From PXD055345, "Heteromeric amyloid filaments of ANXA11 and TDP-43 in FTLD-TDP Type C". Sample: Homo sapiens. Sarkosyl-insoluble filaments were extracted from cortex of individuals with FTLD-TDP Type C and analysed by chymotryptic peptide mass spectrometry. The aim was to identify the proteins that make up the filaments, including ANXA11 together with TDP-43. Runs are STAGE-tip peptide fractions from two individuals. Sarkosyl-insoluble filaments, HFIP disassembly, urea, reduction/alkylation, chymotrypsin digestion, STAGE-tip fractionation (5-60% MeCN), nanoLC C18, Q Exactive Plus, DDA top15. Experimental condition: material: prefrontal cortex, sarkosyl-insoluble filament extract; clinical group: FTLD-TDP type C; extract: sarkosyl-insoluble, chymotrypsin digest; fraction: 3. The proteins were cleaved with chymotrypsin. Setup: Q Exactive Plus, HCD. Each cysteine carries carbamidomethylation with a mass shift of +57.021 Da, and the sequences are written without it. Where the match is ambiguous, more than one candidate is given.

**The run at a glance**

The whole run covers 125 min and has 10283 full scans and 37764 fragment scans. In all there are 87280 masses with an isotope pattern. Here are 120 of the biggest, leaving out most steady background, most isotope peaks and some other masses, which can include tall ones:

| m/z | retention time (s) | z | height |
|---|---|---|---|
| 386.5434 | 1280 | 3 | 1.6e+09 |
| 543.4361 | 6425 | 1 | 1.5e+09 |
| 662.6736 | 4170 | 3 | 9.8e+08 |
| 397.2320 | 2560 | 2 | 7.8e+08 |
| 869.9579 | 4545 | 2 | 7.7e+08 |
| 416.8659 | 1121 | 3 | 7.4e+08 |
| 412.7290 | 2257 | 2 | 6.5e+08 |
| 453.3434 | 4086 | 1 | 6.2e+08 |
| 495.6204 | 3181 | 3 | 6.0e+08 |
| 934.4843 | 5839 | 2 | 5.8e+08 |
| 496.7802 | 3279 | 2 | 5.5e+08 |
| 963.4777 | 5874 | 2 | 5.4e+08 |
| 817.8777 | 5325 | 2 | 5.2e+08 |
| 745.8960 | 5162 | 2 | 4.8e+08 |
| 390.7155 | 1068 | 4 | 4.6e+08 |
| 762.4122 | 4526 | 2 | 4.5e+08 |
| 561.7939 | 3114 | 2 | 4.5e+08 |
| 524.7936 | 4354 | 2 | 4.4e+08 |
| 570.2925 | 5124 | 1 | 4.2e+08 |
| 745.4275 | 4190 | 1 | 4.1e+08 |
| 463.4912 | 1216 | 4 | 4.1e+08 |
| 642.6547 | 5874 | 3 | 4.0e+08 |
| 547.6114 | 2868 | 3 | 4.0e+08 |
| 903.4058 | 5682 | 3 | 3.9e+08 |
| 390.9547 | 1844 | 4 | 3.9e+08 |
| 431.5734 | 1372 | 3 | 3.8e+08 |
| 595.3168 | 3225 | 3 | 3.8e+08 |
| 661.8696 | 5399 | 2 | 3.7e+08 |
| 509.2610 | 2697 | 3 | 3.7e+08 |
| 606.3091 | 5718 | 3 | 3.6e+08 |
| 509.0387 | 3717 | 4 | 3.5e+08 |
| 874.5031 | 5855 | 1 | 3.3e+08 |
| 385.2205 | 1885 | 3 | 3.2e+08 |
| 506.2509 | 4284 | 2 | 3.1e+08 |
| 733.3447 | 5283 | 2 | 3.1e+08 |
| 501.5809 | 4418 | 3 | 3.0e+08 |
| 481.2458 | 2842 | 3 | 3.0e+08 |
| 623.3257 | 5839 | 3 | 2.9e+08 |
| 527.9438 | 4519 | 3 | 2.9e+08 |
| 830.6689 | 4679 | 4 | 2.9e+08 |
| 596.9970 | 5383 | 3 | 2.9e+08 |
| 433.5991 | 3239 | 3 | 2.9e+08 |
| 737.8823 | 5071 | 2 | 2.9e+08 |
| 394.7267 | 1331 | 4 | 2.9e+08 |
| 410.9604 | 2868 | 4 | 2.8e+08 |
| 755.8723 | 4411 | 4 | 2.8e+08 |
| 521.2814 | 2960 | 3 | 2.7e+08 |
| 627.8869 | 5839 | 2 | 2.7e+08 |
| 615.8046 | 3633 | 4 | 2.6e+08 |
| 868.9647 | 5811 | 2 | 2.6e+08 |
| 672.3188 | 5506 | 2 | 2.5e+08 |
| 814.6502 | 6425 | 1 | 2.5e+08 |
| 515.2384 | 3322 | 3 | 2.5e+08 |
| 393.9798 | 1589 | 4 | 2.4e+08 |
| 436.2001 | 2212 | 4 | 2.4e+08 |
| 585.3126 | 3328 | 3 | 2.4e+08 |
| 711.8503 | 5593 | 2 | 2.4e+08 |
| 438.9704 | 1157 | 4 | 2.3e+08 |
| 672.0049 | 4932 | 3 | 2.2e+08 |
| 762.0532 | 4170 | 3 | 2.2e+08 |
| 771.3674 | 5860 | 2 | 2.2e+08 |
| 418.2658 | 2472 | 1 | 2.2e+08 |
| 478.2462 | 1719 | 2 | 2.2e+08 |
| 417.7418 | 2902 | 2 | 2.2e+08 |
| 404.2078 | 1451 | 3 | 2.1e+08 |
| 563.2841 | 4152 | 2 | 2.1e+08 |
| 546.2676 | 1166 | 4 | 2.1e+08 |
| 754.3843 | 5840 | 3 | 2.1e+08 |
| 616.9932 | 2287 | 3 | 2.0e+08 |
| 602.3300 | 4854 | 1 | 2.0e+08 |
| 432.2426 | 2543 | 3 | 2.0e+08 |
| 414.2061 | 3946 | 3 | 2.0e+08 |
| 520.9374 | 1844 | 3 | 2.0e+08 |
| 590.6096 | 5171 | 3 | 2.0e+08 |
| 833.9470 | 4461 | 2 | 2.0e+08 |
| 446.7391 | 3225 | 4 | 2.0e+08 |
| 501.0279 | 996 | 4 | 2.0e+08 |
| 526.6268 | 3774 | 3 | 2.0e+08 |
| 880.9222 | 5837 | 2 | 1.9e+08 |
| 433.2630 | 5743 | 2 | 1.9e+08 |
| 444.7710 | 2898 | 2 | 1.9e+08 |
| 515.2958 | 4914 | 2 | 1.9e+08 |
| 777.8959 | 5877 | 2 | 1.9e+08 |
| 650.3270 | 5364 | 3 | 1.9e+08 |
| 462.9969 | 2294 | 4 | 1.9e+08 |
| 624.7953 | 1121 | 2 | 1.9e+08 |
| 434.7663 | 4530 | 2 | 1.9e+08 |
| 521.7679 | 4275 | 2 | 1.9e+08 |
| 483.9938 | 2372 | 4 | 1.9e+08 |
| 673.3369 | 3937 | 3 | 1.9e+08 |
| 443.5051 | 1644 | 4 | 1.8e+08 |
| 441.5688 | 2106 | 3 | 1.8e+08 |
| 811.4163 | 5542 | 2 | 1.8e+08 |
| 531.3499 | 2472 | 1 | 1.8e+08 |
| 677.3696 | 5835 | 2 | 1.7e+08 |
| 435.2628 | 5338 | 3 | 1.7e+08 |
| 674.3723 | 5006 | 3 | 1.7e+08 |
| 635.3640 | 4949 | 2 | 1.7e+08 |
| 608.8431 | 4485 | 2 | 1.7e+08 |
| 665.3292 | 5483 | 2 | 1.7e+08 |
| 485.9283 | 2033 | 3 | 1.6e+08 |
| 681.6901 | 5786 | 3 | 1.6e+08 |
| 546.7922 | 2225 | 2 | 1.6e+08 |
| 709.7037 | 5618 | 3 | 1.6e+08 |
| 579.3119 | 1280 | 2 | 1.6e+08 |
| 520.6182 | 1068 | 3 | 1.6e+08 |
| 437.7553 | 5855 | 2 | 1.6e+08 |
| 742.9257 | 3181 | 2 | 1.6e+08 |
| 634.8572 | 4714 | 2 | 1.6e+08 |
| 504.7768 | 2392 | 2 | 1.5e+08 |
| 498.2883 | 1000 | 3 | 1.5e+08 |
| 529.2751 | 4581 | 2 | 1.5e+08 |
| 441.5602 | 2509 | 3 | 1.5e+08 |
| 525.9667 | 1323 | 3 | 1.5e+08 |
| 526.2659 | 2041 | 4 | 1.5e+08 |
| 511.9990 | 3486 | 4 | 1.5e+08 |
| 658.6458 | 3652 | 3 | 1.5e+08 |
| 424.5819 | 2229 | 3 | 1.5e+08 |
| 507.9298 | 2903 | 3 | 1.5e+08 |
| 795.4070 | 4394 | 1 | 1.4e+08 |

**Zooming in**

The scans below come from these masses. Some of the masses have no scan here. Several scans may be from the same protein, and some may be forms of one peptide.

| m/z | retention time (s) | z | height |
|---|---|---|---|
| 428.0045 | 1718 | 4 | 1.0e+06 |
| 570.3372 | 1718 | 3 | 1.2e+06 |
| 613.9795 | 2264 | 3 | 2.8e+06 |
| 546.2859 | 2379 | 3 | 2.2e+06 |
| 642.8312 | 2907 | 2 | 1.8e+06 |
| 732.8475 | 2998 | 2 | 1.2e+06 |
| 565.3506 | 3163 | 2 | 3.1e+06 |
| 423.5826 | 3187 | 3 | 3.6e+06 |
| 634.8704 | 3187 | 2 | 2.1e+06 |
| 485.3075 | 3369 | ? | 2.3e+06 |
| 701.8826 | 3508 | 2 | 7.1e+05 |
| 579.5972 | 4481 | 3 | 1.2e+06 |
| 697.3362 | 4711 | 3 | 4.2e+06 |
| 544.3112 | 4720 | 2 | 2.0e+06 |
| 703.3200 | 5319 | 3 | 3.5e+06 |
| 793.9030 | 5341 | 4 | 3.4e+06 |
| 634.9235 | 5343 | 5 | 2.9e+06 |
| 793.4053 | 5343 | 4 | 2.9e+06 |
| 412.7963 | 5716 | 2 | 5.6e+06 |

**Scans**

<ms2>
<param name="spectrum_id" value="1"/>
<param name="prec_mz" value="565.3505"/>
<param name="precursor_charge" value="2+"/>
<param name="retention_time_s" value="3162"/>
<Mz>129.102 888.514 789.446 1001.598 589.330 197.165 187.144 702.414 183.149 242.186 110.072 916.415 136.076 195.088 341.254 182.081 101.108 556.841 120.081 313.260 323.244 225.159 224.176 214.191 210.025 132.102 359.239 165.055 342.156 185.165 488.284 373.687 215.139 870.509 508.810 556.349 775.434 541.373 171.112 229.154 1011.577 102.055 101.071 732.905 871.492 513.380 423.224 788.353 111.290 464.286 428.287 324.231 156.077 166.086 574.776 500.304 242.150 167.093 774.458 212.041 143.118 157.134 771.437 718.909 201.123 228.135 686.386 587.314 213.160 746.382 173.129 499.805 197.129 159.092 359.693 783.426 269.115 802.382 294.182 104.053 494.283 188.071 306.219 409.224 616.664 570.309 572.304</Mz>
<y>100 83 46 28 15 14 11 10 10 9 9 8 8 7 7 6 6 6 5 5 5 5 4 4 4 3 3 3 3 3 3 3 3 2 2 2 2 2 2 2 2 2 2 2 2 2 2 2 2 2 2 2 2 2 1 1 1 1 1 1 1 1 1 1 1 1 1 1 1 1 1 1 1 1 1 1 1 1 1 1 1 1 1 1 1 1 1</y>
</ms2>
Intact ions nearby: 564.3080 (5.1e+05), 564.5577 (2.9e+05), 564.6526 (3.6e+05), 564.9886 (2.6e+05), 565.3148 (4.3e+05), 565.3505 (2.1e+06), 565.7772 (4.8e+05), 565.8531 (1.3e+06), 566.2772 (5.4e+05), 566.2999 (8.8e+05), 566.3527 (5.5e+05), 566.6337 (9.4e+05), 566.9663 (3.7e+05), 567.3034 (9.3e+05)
Assignments: 101.108 is a1, 102.055 is imm(E), 132.102 is y1, 173.129 is internal SI-CO, 185.165 is internal IV-CO, 187.144 is internal IT-CO, 197.129 is internal IT-H2O, 201.123 is internal SI, 213.160 is internal IV, 214.191 is a2, 215.139 is internal IT, 224.176 is b2-H2O, 225.159 is b2-NH3, 242.186 is b2, 313.260 is a3, 323.244 is b3-H2O, 324.231 is b3-NH3, 341.254 is b3, 359.239 is y3, 428.287 is b4, 464.286 is b8^2, 488.284 is y4, 499.805 is b9^2, 500.304 is b9^2 isotope, 513.380 is a5, 541.373 is b5, 556.349 is precursor-H2O^2, 556.841 is precursor-NH3^2, 572.304 is y5-NH3, 589.330 is y5, 702.414 is y6, 771.437 is y7-H2O, 789.446 is y7, 870.509 is y8-H2O, 871.492 is y8-NH3, 888.514 is y8, 1001.598 is y9
Top candidate: KIVSITERAL
Match confidence: high
From: Zinc finger RNA-binding protein (ZFR, Q96KR1)

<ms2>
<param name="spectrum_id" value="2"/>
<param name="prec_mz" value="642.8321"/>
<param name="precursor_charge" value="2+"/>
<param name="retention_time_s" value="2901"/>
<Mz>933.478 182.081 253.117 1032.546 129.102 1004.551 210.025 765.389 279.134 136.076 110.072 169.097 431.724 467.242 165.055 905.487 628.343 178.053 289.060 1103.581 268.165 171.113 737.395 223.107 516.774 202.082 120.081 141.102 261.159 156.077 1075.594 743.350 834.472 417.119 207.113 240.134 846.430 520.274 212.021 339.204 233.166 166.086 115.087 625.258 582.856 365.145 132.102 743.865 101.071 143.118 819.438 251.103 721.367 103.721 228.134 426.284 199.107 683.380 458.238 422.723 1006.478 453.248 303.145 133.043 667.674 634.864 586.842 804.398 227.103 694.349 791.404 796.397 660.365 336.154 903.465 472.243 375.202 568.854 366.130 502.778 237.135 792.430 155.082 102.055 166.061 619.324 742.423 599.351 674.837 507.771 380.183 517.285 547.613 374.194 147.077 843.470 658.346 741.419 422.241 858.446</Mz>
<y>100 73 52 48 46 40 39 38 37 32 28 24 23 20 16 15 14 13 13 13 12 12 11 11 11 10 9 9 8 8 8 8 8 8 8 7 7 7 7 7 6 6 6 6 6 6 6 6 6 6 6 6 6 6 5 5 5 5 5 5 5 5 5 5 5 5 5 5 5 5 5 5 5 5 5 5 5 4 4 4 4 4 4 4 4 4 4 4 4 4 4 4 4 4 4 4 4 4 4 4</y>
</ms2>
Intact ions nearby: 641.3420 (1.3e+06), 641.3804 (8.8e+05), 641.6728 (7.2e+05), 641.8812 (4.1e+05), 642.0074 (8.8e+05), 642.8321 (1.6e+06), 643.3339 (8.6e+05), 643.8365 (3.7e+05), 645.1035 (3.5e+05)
Assignments: 136.076 is imm(Y), 182.081 is y1, 223.107 is a2, 240.134 is internal APA, 251.103 is b2, 253.117 is y2, 268.165 is internal PAV, 339.204 is internal APAV, 374.194 is b7-H2O^2, 422.723 is b8-H2O^2, 431.724 is b8^2, 458.238 is b9-H2O^2, 467.242 is b9^2, 507.771 is b10-H2O^2, 516.774 is b10^2, 520.274 is y5, 694.349 is b6, 737.395 is a7, 765.389 is b7, 905.487 is a9, 933.478 is b9, 1004.551 is a10, 1032.546 is b10, 1075.594 is a11, 1103.581 is b11
Top candidate: SYVRSTAPAVAY
Match confidence: high
From: Zinc finger RNA-binding protein (ZFR, Q96KR1)

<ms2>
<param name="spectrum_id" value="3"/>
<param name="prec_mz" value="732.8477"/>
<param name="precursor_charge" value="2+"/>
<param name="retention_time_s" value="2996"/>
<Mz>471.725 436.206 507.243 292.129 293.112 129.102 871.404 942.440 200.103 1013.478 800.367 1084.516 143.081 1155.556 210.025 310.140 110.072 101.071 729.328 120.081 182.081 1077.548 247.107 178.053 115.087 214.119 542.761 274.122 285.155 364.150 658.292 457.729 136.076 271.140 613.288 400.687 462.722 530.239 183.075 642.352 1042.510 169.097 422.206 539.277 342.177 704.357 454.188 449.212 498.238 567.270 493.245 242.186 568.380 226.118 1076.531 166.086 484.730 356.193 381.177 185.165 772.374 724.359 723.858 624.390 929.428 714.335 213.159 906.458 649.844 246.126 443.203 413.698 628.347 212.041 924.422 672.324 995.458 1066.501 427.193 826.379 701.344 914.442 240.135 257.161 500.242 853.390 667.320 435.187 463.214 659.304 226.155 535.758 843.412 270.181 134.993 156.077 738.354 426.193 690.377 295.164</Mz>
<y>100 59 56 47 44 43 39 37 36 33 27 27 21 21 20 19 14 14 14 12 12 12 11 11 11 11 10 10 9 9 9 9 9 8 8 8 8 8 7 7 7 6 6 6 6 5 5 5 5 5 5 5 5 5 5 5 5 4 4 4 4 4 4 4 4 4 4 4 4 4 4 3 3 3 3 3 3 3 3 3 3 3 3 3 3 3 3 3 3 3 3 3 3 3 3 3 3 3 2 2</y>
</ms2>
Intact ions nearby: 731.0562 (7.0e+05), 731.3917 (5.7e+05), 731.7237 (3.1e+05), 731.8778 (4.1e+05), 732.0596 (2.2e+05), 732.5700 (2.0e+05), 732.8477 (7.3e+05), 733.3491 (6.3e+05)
Assignments: 101.071 is imm(Q), 110.072 is imm(H), 115.087 is internal AA-CO, 120.081 is imm(F), 136.076 is imm(Y), 143.081 is internal AA, 182.081 is y1, 200.103 is internal AQ, 214.119 is internal AAA, 271.140 is internal AAQ, 285.155 is internal AAAA, 292.129 is y2-H2O, 293.112 is y2-NH3, 310.140 is y2, 342.177 is internal AAAQ, 364.150 is y3-NH3, 381.177 is y3, 400.687 is b9^2, 435.187 is y4-NH3, 436.206 is b10^2, 443.203 is b4, 462.722 is b11-H2O^2, 471.725 is b11^2, 498.238 is b12-H2O^2, 507.243 is b12^2, 530.239 is b5, 542.761 is b13^2, 658.292 is b7, 729.328 is b8, 772.374 is a9, 800.367 is b9, 843.412 is a10, 853.390 is b10-H2O, 871.404 is b10, 914.442 is a11, 942.440 is b11, 1013.478 is b12, 1066.501 is b13-H2O, 1084.516 is b13, 1155.556 is b14
Top candidate: GFTHSGAAAAAAAAQY
Match confidence: high
From: Zinc finger RNA-binding protein (ZFR, Q96KR1)

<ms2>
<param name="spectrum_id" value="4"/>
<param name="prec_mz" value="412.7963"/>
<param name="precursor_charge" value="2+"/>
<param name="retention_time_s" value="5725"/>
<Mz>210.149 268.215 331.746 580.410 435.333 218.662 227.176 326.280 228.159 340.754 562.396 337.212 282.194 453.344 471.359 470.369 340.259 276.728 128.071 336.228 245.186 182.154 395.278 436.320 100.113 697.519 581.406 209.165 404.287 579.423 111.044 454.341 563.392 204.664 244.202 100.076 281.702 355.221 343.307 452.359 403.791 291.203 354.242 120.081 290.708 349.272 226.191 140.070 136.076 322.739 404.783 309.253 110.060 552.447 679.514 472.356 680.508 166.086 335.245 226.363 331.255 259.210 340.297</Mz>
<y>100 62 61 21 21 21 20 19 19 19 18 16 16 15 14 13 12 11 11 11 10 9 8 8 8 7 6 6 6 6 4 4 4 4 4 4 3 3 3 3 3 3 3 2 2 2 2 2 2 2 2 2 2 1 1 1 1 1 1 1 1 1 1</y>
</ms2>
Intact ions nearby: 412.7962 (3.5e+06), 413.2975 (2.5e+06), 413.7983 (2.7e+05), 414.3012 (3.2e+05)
Assignments: no assignments
Top candidate: not identified

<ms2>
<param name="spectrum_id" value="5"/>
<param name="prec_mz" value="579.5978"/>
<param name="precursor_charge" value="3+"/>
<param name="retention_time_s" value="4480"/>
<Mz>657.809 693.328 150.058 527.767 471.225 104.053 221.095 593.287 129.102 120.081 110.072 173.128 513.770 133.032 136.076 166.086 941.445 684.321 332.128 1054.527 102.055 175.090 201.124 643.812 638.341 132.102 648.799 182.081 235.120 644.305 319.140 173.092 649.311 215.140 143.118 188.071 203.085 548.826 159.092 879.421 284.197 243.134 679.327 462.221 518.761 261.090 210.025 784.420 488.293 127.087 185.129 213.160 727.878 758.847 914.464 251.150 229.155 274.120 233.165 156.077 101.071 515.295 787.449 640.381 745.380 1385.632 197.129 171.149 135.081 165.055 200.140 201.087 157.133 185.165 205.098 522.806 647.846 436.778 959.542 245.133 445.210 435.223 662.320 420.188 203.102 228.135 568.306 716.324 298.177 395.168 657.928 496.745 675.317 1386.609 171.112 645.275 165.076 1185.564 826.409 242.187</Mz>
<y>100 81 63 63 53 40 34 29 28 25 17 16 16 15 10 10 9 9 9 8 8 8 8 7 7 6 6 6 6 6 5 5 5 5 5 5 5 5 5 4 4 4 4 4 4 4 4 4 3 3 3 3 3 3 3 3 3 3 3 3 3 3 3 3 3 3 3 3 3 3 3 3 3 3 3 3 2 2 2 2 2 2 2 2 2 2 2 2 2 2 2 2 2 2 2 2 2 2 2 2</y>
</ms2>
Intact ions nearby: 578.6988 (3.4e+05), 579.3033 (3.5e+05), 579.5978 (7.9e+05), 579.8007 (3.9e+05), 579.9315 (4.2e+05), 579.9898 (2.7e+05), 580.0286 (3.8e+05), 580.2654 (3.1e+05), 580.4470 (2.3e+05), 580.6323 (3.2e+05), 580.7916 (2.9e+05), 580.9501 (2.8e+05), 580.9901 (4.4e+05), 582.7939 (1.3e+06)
Assignments: 102.055 is imm(E), 104.053 is imm(M), 110.072 is imm(H), 120.081 is b2-NH3^2, 150.058 is y1, 173.092 is internal EA-CO, 201.087 is internal EA, 203.085 is y2-H2O, 221.095 is y2, 245.133 is internal LM, 261.090 is internal ME, 274.120 is internal AMA, 332.128 is internal MEA, 445.210 is internal LMEA, 462.221 is b9-H2O^2, 471.225 is b9^2, 518.761 is b10-H2O^2, 527.767 is b10^2, 593.287 is b11^2, 638.341 is b6, 648.799 is b12-H2O^2, 657.809 is b12^2, 684.321 is b13-H2O^2, 693.328 is b13^2, 758.847 is b14^2, 826.409 is b8, 941.445 is b9, 1054.527 is b10, 1185.564 is b11
Top candidate: VRASSHSTDLMEAMAM
Match confidence: high
From: Isoform M1 of Pyruvate kinase PKM (PKM, P14618-2)

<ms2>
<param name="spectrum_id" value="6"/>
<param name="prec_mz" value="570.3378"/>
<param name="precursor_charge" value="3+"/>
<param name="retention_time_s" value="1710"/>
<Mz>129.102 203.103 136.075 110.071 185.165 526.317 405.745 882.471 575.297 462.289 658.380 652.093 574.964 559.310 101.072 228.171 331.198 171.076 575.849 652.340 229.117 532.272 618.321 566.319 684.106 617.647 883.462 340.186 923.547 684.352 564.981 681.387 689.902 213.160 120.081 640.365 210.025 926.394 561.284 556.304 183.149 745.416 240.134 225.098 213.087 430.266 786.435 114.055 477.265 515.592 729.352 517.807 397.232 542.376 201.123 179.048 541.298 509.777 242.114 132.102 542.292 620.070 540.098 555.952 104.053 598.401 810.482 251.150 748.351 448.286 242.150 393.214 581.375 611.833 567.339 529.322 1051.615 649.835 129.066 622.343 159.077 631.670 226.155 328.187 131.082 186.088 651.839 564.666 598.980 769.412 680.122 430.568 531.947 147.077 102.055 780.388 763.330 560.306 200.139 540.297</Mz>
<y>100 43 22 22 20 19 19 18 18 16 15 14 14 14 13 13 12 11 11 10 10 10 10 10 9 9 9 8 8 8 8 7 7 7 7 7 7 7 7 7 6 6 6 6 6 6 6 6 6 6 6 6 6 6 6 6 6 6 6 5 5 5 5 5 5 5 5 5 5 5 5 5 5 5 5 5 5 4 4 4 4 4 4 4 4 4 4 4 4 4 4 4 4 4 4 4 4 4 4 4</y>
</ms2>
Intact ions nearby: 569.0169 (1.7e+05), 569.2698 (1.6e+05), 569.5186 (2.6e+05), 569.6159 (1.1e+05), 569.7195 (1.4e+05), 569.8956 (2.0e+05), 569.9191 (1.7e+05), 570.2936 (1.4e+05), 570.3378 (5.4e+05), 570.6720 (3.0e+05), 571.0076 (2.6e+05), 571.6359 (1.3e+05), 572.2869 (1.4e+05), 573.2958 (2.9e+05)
Assignments: 101.072 is imm(Q), 102.055 is imm(E), 129.102 is b2^2, 203.103 is y2, 328.187 is internal VEV, 331.198 is y3, 397.232 is b7-NH3^2, 405.745 is b7^2, 430.266 is y4, 462.289 is b8^2, 517.807 is b9-NH3^2, 526.317 is b9^2, 541.298 is y5-H2O, 556.304 is y10^2, 559.310 is y5, 564.666 is precursor-NH3^3, 567.339 is b10-NH3^2, 575.849 is b10^2, 581.375 is b5-NH3, 598.401 is b5, 640.365 is b11^2, 658.380 is y6, 681.387 is b12-NH3^2, 689.902 is b12^2, 769.412 is y7-NH3, 786.435 is y7, 810.482 is b7, 1051.615 is b9
Top candidate: KKKVNPDLQVEVKPS
Match confidence: high
From: Zinc finger RNA-binding protein (ZFR, Q96KR1)

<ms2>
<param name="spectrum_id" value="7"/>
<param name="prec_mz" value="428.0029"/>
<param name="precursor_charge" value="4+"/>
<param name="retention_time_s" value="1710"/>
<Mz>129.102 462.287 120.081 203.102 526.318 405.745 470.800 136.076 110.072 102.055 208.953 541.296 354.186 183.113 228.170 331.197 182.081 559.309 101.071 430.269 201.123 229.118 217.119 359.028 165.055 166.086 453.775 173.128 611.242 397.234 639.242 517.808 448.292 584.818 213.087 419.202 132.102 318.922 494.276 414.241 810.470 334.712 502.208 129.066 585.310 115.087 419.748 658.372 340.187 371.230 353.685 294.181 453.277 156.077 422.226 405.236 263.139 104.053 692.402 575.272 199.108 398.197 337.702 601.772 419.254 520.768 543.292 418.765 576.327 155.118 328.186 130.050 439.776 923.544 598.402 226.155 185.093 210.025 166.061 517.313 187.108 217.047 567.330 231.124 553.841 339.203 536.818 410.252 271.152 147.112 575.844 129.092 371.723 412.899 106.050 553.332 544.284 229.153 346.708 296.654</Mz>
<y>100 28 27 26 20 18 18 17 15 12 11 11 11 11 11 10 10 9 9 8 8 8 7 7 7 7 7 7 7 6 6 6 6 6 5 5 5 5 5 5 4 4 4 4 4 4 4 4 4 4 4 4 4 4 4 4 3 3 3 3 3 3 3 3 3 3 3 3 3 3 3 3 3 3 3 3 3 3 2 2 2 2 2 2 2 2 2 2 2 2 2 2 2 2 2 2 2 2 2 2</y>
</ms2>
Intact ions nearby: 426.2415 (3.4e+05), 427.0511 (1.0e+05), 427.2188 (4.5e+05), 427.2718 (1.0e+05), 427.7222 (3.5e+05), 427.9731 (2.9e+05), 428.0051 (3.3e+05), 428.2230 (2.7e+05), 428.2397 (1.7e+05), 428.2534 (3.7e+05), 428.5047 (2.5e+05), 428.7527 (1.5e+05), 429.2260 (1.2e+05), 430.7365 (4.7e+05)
Same neutral mass as scan 6, in a different charge state and at about the same time. Recurring here: scan 6's b8^2, b9^2, b10^2, y2, y3, y4, y5 and y6.
Assignments: 101.071 is imm(Q), 102.055 is imm(E), 106.050 is y1, 129.102 is b2^2, 185.093 is y2-H2O, 201.123 is internal DL-CO, 203.102 is y2, 213.087 is internal PD, 226.155 is internal KP, 228.170 is internal KV, 229.118 is internal DL, 271.152 is y5-H2O^2, 328.186 is internal VEV, 331.197 is y3, 397.234 is b7-NH3^2, 405.745 is b7^2, 430.269 is y4, 453.277 is b8-H2O^2, 453.775 is b8-NH3^2, 462.287 is b8^2, 517.313 is b9-H2O^2, 517.808 is b9-NH3^2, 526.318 is b9^2, 541.296 is y5-H2O, 559.309 is y5, 567.330 is b10-NH3^2, 575.844 is b10^2, 598.402 is b5, 658.372 is y6
Top candidate: KKKVNPDLQVEVKPS
Match confidence: high
From: Zinc finger RNA-binding protein (ZFR, Q96KR1)

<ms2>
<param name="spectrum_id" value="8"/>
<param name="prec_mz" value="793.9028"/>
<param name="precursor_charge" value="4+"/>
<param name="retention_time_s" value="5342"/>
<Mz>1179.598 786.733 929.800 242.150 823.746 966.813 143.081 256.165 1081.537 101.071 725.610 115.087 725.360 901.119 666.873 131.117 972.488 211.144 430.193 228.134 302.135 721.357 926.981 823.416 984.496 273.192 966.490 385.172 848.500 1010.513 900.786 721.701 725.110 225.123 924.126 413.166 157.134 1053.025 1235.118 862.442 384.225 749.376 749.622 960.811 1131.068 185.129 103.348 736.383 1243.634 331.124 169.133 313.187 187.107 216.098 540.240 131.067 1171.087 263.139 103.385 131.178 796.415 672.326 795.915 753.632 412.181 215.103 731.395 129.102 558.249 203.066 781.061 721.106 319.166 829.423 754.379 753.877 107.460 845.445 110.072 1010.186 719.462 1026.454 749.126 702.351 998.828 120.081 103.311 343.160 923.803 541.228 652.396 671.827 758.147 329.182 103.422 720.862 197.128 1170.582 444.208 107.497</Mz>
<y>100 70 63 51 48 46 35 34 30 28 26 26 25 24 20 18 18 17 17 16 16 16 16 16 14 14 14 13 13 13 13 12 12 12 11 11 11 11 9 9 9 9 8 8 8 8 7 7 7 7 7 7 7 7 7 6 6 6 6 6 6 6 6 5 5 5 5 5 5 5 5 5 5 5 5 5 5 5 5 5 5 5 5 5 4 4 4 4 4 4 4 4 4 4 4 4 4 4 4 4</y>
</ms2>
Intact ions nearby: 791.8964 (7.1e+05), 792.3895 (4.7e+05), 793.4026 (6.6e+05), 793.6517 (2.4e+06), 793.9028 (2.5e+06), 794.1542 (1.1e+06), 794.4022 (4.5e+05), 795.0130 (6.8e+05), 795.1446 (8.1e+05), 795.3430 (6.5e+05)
Assignments: 101.071 is imm(Q), 110.072 is imm(H), 115.087 is a2, 120.081 is imm(F), 143.081 is b2, 157.134 is internal AL-CO, 169.133 is internal PV-CO, 185.129 is internal AL, 187.107 is internal DV-CO, 197.128 is internal PV, 203.066 is internal SD, 215.103 is internal DV, 216.098 is internal QS, 228.134 is internal VQ, 242.150 is internal LQ, 256.165 is b3, 263.139 is internal YV, 302.135 is internal SDV, 313.187 is internal ALQ, 329.182 is internal LQS, 331.124 is internal QSD, 343.160 is internal DVQ, 384.225 is b4, 430.193 is internal QSDV, 444.208 is internal LQSD, 666.873 is y11^2, 702.351 is y17^3, 719.462 is y6, 721.357 is y18^3, 731.395 is y12^2, 754.379 is y19^3, 786.733 is y20^3, 795.915 is y13^2, 796.415 is y13^2 isotope, 829.423 is y21^3, 845.445 is y14^2, 848.500 is y7, 862.442 is y22^3, 900.786 is y23^3, 901.119 is y23^3 isotope, 926.981 is y15^2, 929.800 is y24^3, 972.488 is y25^3, 984.496 is y16^2, 1010.186 is y26^3, 1010.513 is y26^3 isotope, 1053.025 is y17^2, 1081.537 is y18^2, 1131.068 is y19^2, 1170.582 is y20-H2O^2, 1171.087 is y20-NH3^2, 1179.598 is y20^2, 1235.118 is y21-NH3^2, 1243.634 is y21^2
Top candidate: AALQSDVQPVGHDYVEEVRNDEGKVIRF picked at isotope +2
Match confidence: high
From: Zinc finger RNA-binding protein (ZFR, Q96KR1)

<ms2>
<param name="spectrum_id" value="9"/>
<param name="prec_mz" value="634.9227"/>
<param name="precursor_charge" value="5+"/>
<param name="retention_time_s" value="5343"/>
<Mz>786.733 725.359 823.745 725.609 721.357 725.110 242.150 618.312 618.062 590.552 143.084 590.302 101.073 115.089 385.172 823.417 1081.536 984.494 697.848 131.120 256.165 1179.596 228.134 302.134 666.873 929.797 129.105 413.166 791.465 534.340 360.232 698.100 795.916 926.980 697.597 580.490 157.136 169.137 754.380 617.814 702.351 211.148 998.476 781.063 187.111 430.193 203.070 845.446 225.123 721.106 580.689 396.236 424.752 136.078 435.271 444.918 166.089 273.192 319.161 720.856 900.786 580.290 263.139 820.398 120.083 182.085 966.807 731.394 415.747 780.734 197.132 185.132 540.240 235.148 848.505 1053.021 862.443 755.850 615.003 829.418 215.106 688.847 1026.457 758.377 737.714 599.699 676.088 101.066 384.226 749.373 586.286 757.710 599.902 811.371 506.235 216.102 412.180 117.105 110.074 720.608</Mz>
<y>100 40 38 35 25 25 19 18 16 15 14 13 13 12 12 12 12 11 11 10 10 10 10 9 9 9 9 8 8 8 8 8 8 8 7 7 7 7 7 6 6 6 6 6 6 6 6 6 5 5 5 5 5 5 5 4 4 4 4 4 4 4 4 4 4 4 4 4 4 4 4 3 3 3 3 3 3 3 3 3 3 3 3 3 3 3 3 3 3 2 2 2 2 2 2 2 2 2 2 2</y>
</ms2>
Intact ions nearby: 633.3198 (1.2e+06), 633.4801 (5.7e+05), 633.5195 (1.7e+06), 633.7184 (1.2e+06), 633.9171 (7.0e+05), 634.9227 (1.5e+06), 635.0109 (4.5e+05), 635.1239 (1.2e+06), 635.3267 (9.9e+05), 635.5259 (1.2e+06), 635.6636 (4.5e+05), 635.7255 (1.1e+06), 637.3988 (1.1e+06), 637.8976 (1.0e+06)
Assignments: 110.074 is imm(H), 120.083 is imm(F), 136.078 is imm(Y), 143.084 is b2, 166.089 is y1, 256.165 is b3, 302.134 is internal SDV, 360.232 is y6^2, 384.226 is b4, 415.747 is y7-H2O^2, 424.752 is y7^2, 430.193 is internal QSDV, 435.271 is y3, 444.918 is y11^3, 506.235 is internal PVGHD, 534.340 is y4, 586.286 is b6, 666.873 is y11^2, 702.351 is y17^3, 721.357 is y18^3, 731.394 is y12^2, 754.380 is y19^3, 786.733 is y20^3, 795.916 is y13^2, 829.418 is y21^3, 845.446 is y14^2, 848.505 is y7, 862.443 is y22^3, 900.786 is y23^3, 926.980 is y15^2, 929.797 is y24^3, 984.494 is y16^2, 1053.021 is y17^2, 1081.536 is y18^2, 1179.596 is y20^2
Top candidate: AALQSDVQPVGHDYVEEVRNDEGKVIRF
Match confidence: high
From: Zinc finger RNA-binding protein (ZFR, Q96KR1)

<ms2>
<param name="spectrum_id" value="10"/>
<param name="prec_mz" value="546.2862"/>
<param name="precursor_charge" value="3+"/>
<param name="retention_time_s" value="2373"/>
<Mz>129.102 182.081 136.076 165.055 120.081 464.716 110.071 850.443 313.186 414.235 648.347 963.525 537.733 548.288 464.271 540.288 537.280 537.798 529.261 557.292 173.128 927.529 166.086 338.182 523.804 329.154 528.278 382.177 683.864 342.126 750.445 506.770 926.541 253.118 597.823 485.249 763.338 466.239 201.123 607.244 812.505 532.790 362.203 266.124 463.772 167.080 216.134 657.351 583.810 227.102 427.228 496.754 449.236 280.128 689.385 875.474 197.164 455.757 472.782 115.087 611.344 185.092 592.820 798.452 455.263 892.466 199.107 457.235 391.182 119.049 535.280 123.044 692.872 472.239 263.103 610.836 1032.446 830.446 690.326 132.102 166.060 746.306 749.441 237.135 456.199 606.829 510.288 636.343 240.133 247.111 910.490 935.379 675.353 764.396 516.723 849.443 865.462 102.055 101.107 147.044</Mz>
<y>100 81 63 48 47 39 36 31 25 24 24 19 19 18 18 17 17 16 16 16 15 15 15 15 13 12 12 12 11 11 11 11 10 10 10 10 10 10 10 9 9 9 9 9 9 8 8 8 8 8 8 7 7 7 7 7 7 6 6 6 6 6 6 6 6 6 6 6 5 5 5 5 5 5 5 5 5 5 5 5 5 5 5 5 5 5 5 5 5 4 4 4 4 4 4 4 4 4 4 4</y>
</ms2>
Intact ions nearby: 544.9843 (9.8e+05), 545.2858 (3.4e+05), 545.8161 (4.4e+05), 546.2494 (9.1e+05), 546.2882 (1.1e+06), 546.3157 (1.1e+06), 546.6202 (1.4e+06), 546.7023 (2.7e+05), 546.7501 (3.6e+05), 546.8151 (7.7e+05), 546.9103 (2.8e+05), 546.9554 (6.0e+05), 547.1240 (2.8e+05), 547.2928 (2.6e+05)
Assignments: 110.071 is imm(H), 136.076 is imm(Y), 173.128 is a2, 182.081 is y1, 201.123 is b2, 253.118 is y2, 338.182 is b3, 466.239 is b4, 506.770 is b10^2, 537.280 is b5, 540.288 is precursor-H2O^3, 548.288 is b11-H2O^2, 557.292 is b11^2, 597.823 is b12-H2O^2, 606.829 is b12^2, 648.347 is b13-H2O^2, 657.351 is b13^2, 683.864 is b14-H2O^2, 692.872 is b14^2, 875.474 is b9
Top candidate: TVHQAPVAAHTVTAAY
Match confidence: high
From: Zinc finger RNA-binding protein (ZFR, Q96KR1)

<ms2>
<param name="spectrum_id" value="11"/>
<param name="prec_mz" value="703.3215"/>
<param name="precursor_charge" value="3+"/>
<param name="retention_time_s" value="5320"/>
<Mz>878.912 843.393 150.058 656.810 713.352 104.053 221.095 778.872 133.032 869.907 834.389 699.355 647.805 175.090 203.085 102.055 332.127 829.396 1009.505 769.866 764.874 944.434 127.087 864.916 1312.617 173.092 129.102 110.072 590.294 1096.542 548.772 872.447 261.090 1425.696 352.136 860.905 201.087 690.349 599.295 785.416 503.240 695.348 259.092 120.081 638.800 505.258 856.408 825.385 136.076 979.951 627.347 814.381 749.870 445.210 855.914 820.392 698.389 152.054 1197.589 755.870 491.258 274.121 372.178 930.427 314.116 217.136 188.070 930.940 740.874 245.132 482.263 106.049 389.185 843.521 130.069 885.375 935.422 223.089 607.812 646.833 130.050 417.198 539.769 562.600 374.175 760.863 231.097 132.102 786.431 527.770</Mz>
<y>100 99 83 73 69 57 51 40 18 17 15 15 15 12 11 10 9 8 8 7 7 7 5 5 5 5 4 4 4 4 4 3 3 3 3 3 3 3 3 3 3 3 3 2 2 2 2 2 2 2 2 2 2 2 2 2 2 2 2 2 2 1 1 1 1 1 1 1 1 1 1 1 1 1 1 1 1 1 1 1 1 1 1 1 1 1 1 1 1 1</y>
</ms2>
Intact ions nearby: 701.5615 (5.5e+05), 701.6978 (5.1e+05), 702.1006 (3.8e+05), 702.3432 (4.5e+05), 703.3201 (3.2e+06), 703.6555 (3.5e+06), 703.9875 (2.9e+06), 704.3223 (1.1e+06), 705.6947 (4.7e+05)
Against scan 5, the neutral mass is about 371.17 Da heavier. Recurring here: that scan's y1 and y2. Moved by the same mass, divided by the ion's charge: that scan's b6 to 1009.505 (b9 here), b8 to 1197.589 (b11 here), b9 to 1312.617 (b12 here), b9^2 to 656.810 (b12^2 here), b10 to 1425.696 (b13 here).
Assignments: 102.055 is a1, 104.053 is imm(M), 110.072 is imm(H), 150.058 is y1, 173.092 is internal EA-CO, 201.087 is internal EA, 203.085 is y2-H2O, 217.136 is internal LM-CO, 221.095 is y2, 231.097 is a2, 245.132 is internal LM, 259.092 is b2, 261.090 is internal ME, 274.121 is internal AMA, 314.116 is internal MEA-H2O, 332.127 is internal MEA, 352.136 is y3, 372.178 is b3, 374.175 is internal LME, 417.198 is internal STDL, 445.210 is internal LMEA, 505.258 is b9^2, 539.769 is b10-H2O^2, 548.772 is b10^2, 590.294 is b11-H2O^2, 599.295 is b11^2, 627.347 is b5, 647.805 is b12-H2O^2, 656.810 is b12^2, 698.389 is b6, 713.352 is b13^2, 769.866 is b14-H2O^2, 778.872 is b14^2, 785.416 is b7, 834.389 is b15-H2O^2, 843.393 is b15^2, 869.907 is b16-H2O^2, 872.447 is b8, 878.912 is b16^2, 935.422 is b17-H2O^2, 944.434 is b17^2, 979.951 is b18^2, 1009.505 is b9, 1096.542 is b10, 1197.589 is b11, 1312.617 is b12, 1425.696 is b13
Top candidate: EELVRASSHSTDLMEAMAM
Match confidence: high
From: Isoform M1 of Pyruvate kinase PKM (PKM, P14618-2)

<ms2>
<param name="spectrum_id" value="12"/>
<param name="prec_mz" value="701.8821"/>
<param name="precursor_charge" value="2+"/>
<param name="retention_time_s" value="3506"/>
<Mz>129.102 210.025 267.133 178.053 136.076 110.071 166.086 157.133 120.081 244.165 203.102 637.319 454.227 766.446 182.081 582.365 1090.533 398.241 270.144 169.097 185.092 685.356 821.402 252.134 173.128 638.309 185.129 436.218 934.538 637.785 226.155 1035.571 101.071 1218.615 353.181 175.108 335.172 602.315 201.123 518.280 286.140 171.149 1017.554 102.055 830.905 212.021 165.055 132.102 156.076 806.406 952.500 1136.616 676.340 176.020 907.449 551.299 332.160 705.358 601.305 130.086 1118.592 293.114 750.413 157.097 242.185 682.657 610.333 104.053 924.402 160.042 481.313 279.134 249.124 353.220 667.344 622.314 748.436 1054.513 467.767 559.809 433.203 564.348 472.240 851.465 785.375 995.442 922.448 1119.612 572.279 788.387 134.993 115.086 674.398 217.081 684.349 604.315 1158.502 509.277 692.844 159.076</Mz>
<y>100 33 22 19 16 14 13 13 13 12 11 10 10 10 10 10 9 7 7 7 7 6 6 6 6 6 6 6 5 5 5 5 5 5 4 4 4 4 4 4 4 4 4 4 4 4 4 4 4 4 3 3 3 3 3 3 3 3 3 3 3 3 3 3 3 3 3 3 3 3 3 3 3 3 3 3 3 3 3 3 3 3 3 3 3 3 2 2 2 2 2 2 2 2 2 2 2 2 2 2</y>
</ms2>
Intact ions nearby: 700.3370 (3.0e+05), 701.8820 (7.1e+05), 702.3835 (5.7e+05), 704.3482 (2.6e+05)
Assignments: 120.081 is imm(F), 157.133 is a2, 166.086 is y1, 185.129 is b2, 249.124 is y2-H2O, 252.134 is internal PAT-H2O, 267.133 is y2, 270.144 is internal PAT, 286.140 is internal TPS, 353.181 is internal PSPA, 398.241 is internal KPAT, 454.227 is internal PATPS, 467.767 is b10^2, 472.240 is internal PATTT, 481.313 is b5, 559.809 is b12-H2O^2, 564.348 is b6-H2O, 582.365 is b6, 601.305 is y12-NH3^2, 610.333 is b13-H2O^2, 637.319 is y6, 748.436 is b8-H2O, 766.446 is b8, 821.402 is y8, 922.448 is y9, 934.538 is b10, 1017.554 is b11-H2O, 1035.571 is b11, 1090.533 is y11, 1119.612 is b12-NH3, 1136.616 is b12, 1218.615 is y12
Top candidate: AIKPATPSPATTTF
Match confidence: high
From: Zinc finger RNA-binding protein (ZFR, Q96KR1)

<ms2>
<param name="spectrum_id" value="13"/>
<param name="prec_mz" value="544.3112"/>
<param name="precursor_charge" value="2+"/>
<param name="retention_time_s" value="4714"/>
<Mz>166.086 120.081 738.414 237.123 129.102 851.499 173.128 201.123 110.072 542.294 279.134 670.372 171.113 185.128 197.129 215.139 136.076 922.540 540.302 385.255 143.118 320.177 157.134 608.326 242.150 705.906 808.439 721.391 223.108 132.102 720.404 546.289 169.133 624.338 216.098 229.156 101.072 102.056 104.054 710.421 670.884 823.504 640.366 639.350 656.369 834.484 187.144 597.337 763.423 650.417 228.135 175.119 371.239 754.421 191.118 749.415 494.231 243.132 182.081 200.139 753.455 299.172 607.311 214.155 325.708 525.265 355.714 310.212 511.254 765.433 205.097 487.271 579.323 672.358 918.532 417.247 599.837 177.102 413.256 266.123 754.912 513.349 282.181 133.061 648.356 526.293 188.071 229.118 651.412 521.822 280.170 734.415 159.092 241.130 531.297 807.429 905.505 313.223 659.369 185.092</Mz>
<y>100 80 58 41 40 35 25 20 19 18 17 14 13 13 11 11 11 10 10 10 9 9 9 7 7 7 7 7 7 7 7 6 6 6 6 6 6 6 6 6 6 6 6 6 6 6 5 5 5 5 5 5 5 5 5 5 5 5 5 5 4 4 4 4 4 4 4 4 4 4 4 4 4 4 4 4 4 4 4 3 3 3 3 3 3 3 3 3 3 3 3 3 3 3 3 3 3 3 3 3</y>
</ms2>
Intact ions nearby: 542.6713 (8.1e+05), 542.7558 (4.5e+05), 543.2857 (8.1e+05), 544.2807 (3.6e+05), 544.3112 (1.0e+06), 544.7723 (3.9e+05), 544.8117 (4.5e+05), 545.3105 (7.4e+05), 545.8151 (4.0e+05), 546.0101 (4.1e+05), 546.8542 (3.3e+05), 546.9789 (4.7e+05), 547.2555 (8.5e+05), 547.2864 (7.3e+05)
Assignments: 102.056 is imm(E), 120.081 is imm(F), 143.118 is internal VA-CO, 157.134 is internal LA-CO, 166.086 is y1, 169.133 is internal PV-CO, 171.113 is internal VA, 185.128 is internal LA, 197.129 is internal PV, 237.123 is y2, 282.181 is b3-NH3, 310.212 is internal PVL, 320.177 is b6^2, 417.247 is b8-H2O^2, 525.265 is b5-NH3, 542.294 is b5, 639.350 is b6, 710.421 is a7, 720.404 is b7-H2O, 721.391 is b7-NH3, 738.414 is b7, 823.504 is a8, 851.499 is b8, 905.505 is b9-NH3, 922.540 is b9
Top candidate: KVANEPVLAF
Match confidence: high
From: Delta-1-pyrroline-5-carboxylate dehydrogenase, mitochondrial (ALDH4A1, P30038)

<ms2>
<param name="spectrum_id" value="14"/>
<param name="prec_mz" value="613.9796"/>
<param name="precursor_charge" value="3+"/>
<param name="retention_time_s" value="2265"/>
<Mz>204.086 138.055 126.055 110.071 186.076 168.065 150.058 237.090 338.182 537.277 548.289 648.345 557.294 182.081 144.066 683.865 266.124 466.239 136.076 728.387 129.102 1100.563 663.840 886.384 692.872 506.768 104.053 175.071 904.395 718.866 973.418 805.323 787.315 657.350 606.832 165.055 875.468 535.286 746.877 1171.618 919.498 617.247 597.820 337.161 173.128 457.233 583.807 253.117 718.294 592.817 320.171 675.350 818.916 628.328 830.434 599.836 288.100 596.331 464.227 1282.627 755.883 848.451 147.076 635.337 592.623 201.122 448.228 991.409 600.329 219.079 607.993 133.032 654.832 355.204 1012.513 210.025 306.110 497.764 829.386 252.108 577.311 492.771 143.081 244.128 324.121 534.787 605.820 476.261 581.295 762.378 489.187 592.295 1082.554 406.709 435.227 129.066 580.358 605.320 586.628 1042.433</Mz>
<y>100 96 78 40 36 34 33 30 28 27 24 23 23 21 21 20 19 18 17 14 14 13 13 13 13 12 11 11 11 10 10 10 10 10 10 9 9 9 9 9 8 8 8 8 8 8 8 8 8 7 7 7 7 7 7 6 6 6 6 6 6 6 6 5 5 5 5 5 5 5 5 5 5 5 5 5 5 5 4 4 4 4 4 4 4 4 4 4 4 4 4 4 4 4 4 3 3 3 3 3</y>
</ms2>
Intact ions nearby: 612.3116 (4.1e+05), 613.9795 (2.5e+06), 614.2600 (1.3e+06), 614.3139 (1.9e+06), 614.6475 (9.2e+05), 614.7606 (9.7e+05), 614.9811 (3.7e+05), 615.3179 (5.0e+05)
Assignments: 110.071 is imm(H), 136.076 is imm(Y), 138.055 is HexNAc fragment oxonium, 143.081 is internal AA, 144.066 is HexNAc fragment oxonium, 168.065 is HexNAc-2H2O oxonium, 173.128 is a2, 182.081 is y1, 186.076 is HexNAc-H2O oxonium, 201.122 is b2, 204.086 is HexNAc oxonium, 244.128 is internal TAA, 253.117 is y2, 266.124 is internal HQ, 320.171 is b3-H2O, 337.161 is internal HQA, 338.182 is b3, 448.228 is b4-H2O, 466.239 is b4, 476.261 is internal PVAAH, 497.764 is b10-H2O^2, 506.768 is b10^2, 537.277 is b5, 548.289 is b11-H2O^2, 557.294 is b11^2, 577.311 is internal PVAAHT, 597.820 is b12-H2O^2, 606.832 is b12^2, 648.345 is b13-H2O^2, 657.350 is b13^2, 683.865 is b14-H2O^2, 692.872 is b14^2, 718.866 is y14^2, 728.387 is b15^2, 762.378 is y7, 818.916 is Y0^2, 875.468 is b9, 1082.554 is y11-H2O, 1100.563 is y11, 1171.618 is y12, 1282.627 is y13-NH3
Top candidate: TVHQAPVAAHTVTAAY + O-linked sugar of composition HexNAc1 (+203.079 Da) (site open)
Match confidence: fairly high
From: Zinc finger RNA-binding protein (ZFR, Q96KR1)

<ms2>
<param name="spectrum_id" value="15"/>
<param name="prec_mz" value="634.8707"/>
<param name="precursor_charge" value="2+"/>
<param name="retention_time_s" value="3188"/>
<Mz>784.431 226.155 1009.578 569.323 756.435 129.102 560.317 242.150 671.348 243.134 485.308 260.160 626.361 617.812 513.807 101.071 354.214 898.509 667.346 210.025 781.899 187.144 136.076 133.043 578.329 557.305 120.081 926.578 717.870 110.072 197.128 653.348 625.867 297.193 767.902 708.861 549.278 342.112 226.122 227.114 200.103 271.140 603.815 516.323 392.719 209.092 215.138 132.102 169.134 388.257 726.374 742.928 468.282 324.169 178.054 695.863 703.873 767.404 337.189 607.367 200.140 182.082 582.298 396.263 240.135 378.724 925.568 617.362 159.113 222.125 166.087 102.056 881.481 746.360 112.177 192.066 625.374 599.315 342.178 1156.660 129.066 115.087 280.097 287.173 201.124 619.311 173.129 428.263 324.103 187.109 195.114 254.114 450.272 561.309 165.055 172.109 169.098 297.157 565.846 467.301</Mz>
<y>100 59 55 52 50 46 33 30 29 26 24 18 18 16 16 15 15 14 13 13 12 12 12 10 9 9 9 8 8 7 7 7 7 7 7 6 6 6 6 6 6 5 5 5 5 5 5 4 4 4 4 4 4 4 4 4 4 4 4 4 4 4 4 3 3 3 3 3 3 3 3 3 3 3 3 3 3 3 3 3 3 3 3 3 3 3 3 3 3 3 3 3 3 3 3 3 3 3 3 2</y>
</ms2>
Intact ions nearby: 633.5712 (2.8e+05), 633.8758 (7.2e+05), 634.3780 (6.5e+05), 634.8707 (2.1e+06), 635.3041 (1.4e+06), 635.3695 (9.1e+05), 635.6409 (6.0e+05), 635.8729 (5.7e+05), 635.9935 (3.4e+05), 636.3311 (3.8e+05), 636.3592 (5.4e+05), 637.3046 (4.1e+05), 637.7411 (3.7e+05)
Assignments: 101.071 is imm(Q), 102.056 is imm(E), 132.102 is y1, 226.155 is internal PK, 227.114 is b2-NH3, 242.150 is y2-H2O, 243.134 is y2-NH3, 260.160 is y2, 354.214 is internal PKQ, 388.257 is y3, 392.719 is b7^2, 428.263 is b4, 467.301 is y4-H2O, 468.282 is y4-NH3, 485.308 is y4, 557.305 is b5, 560.317 is b10-H2O^2, 569.323 is b10^2, 625.867 is precursor-H2O^2, 626.361 is precursor-NH3^2, 671.348 is b6, 756.435 is a7, 767.404 is b7-NH3, 784.431 is b7, 881.481 is b8, 1009.578 is b9
Top candidate: SRIAENLPKQL
Match confidence: high
From: Zinc finger RNA-binding protein (ZFR, Q96KR1)

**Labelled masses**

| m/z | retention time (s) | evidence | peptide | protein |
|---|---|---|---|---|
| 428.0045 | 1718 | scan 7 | KKKVNPDLQVEVKPS | ZFR |
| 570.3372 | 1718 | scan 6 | KKKVNPDLQVEVKPS | ZFR |
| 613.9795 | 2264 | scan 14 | TVHQAPVAAHTVTAAY + O-linked sugar of composition HexNAc1 (+203.079 Da) (site open) | ZFR |
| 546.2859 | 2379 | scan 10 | TVHQAPVAAHTVTAAY | ZFR |
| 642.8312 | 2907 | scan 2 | SYVRSTAPAVAY | ZFR |
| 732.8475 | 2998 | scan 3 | GFTHSGAAAAAAAAQY | ZFR |
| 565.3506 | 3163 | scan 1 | KIVSITERAL | ZFR |
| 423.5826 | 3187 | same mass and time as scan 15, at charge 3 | SRIAENLPKQL | ZFR |
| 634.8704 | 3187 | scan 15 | SRIAENLPKQL | ZFR |
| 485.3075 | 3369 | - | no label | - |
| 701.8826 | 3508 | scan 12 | AIKPATPSPATTTF | ZFR |
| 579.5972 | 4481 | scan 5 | VRASSHSTDLMEAMAM | PKM |
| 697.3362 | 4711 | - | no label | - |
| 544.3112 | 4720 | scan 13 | KVANEPVLAF | ALDH4A1 |
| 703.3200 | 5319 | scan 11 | EELVRASSHSTDLMEAMAM | PKM |
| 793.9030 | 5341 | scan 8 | AALQSDVQPVGHDYVEEVRNDEGKVIRF picked at isotope +2 | ZFR |
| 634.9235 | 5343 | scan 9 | AALQSDVQPVGHDYVEEVRNDEGKVIRF | ZFR |
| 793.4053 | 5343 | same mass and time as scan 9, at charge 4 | AALQSDVQPVGHDYVEEVRNDEGKVIRF | ZFR |
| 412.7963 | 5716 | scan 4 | no label | - |

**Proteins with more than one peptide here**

- Scans 1, 2, 3, 6, 7, 8, 9, 10, 12, 14 and 15: 8 peptides of Zinc finger RNA-binding protein (ZFR, Q96KR1). These scans cover residues 30-45, 65-80, 144-155, 212-225, 555-582, 611-625, 746-755 and 822-832 of its 1074 residues.
- Scans 5 and 11: 2 peptides of Isoform M1 of Pyruvate kinase PKM (PKM, P14618-2). These scans cover residues 396-414 of its 531 residues.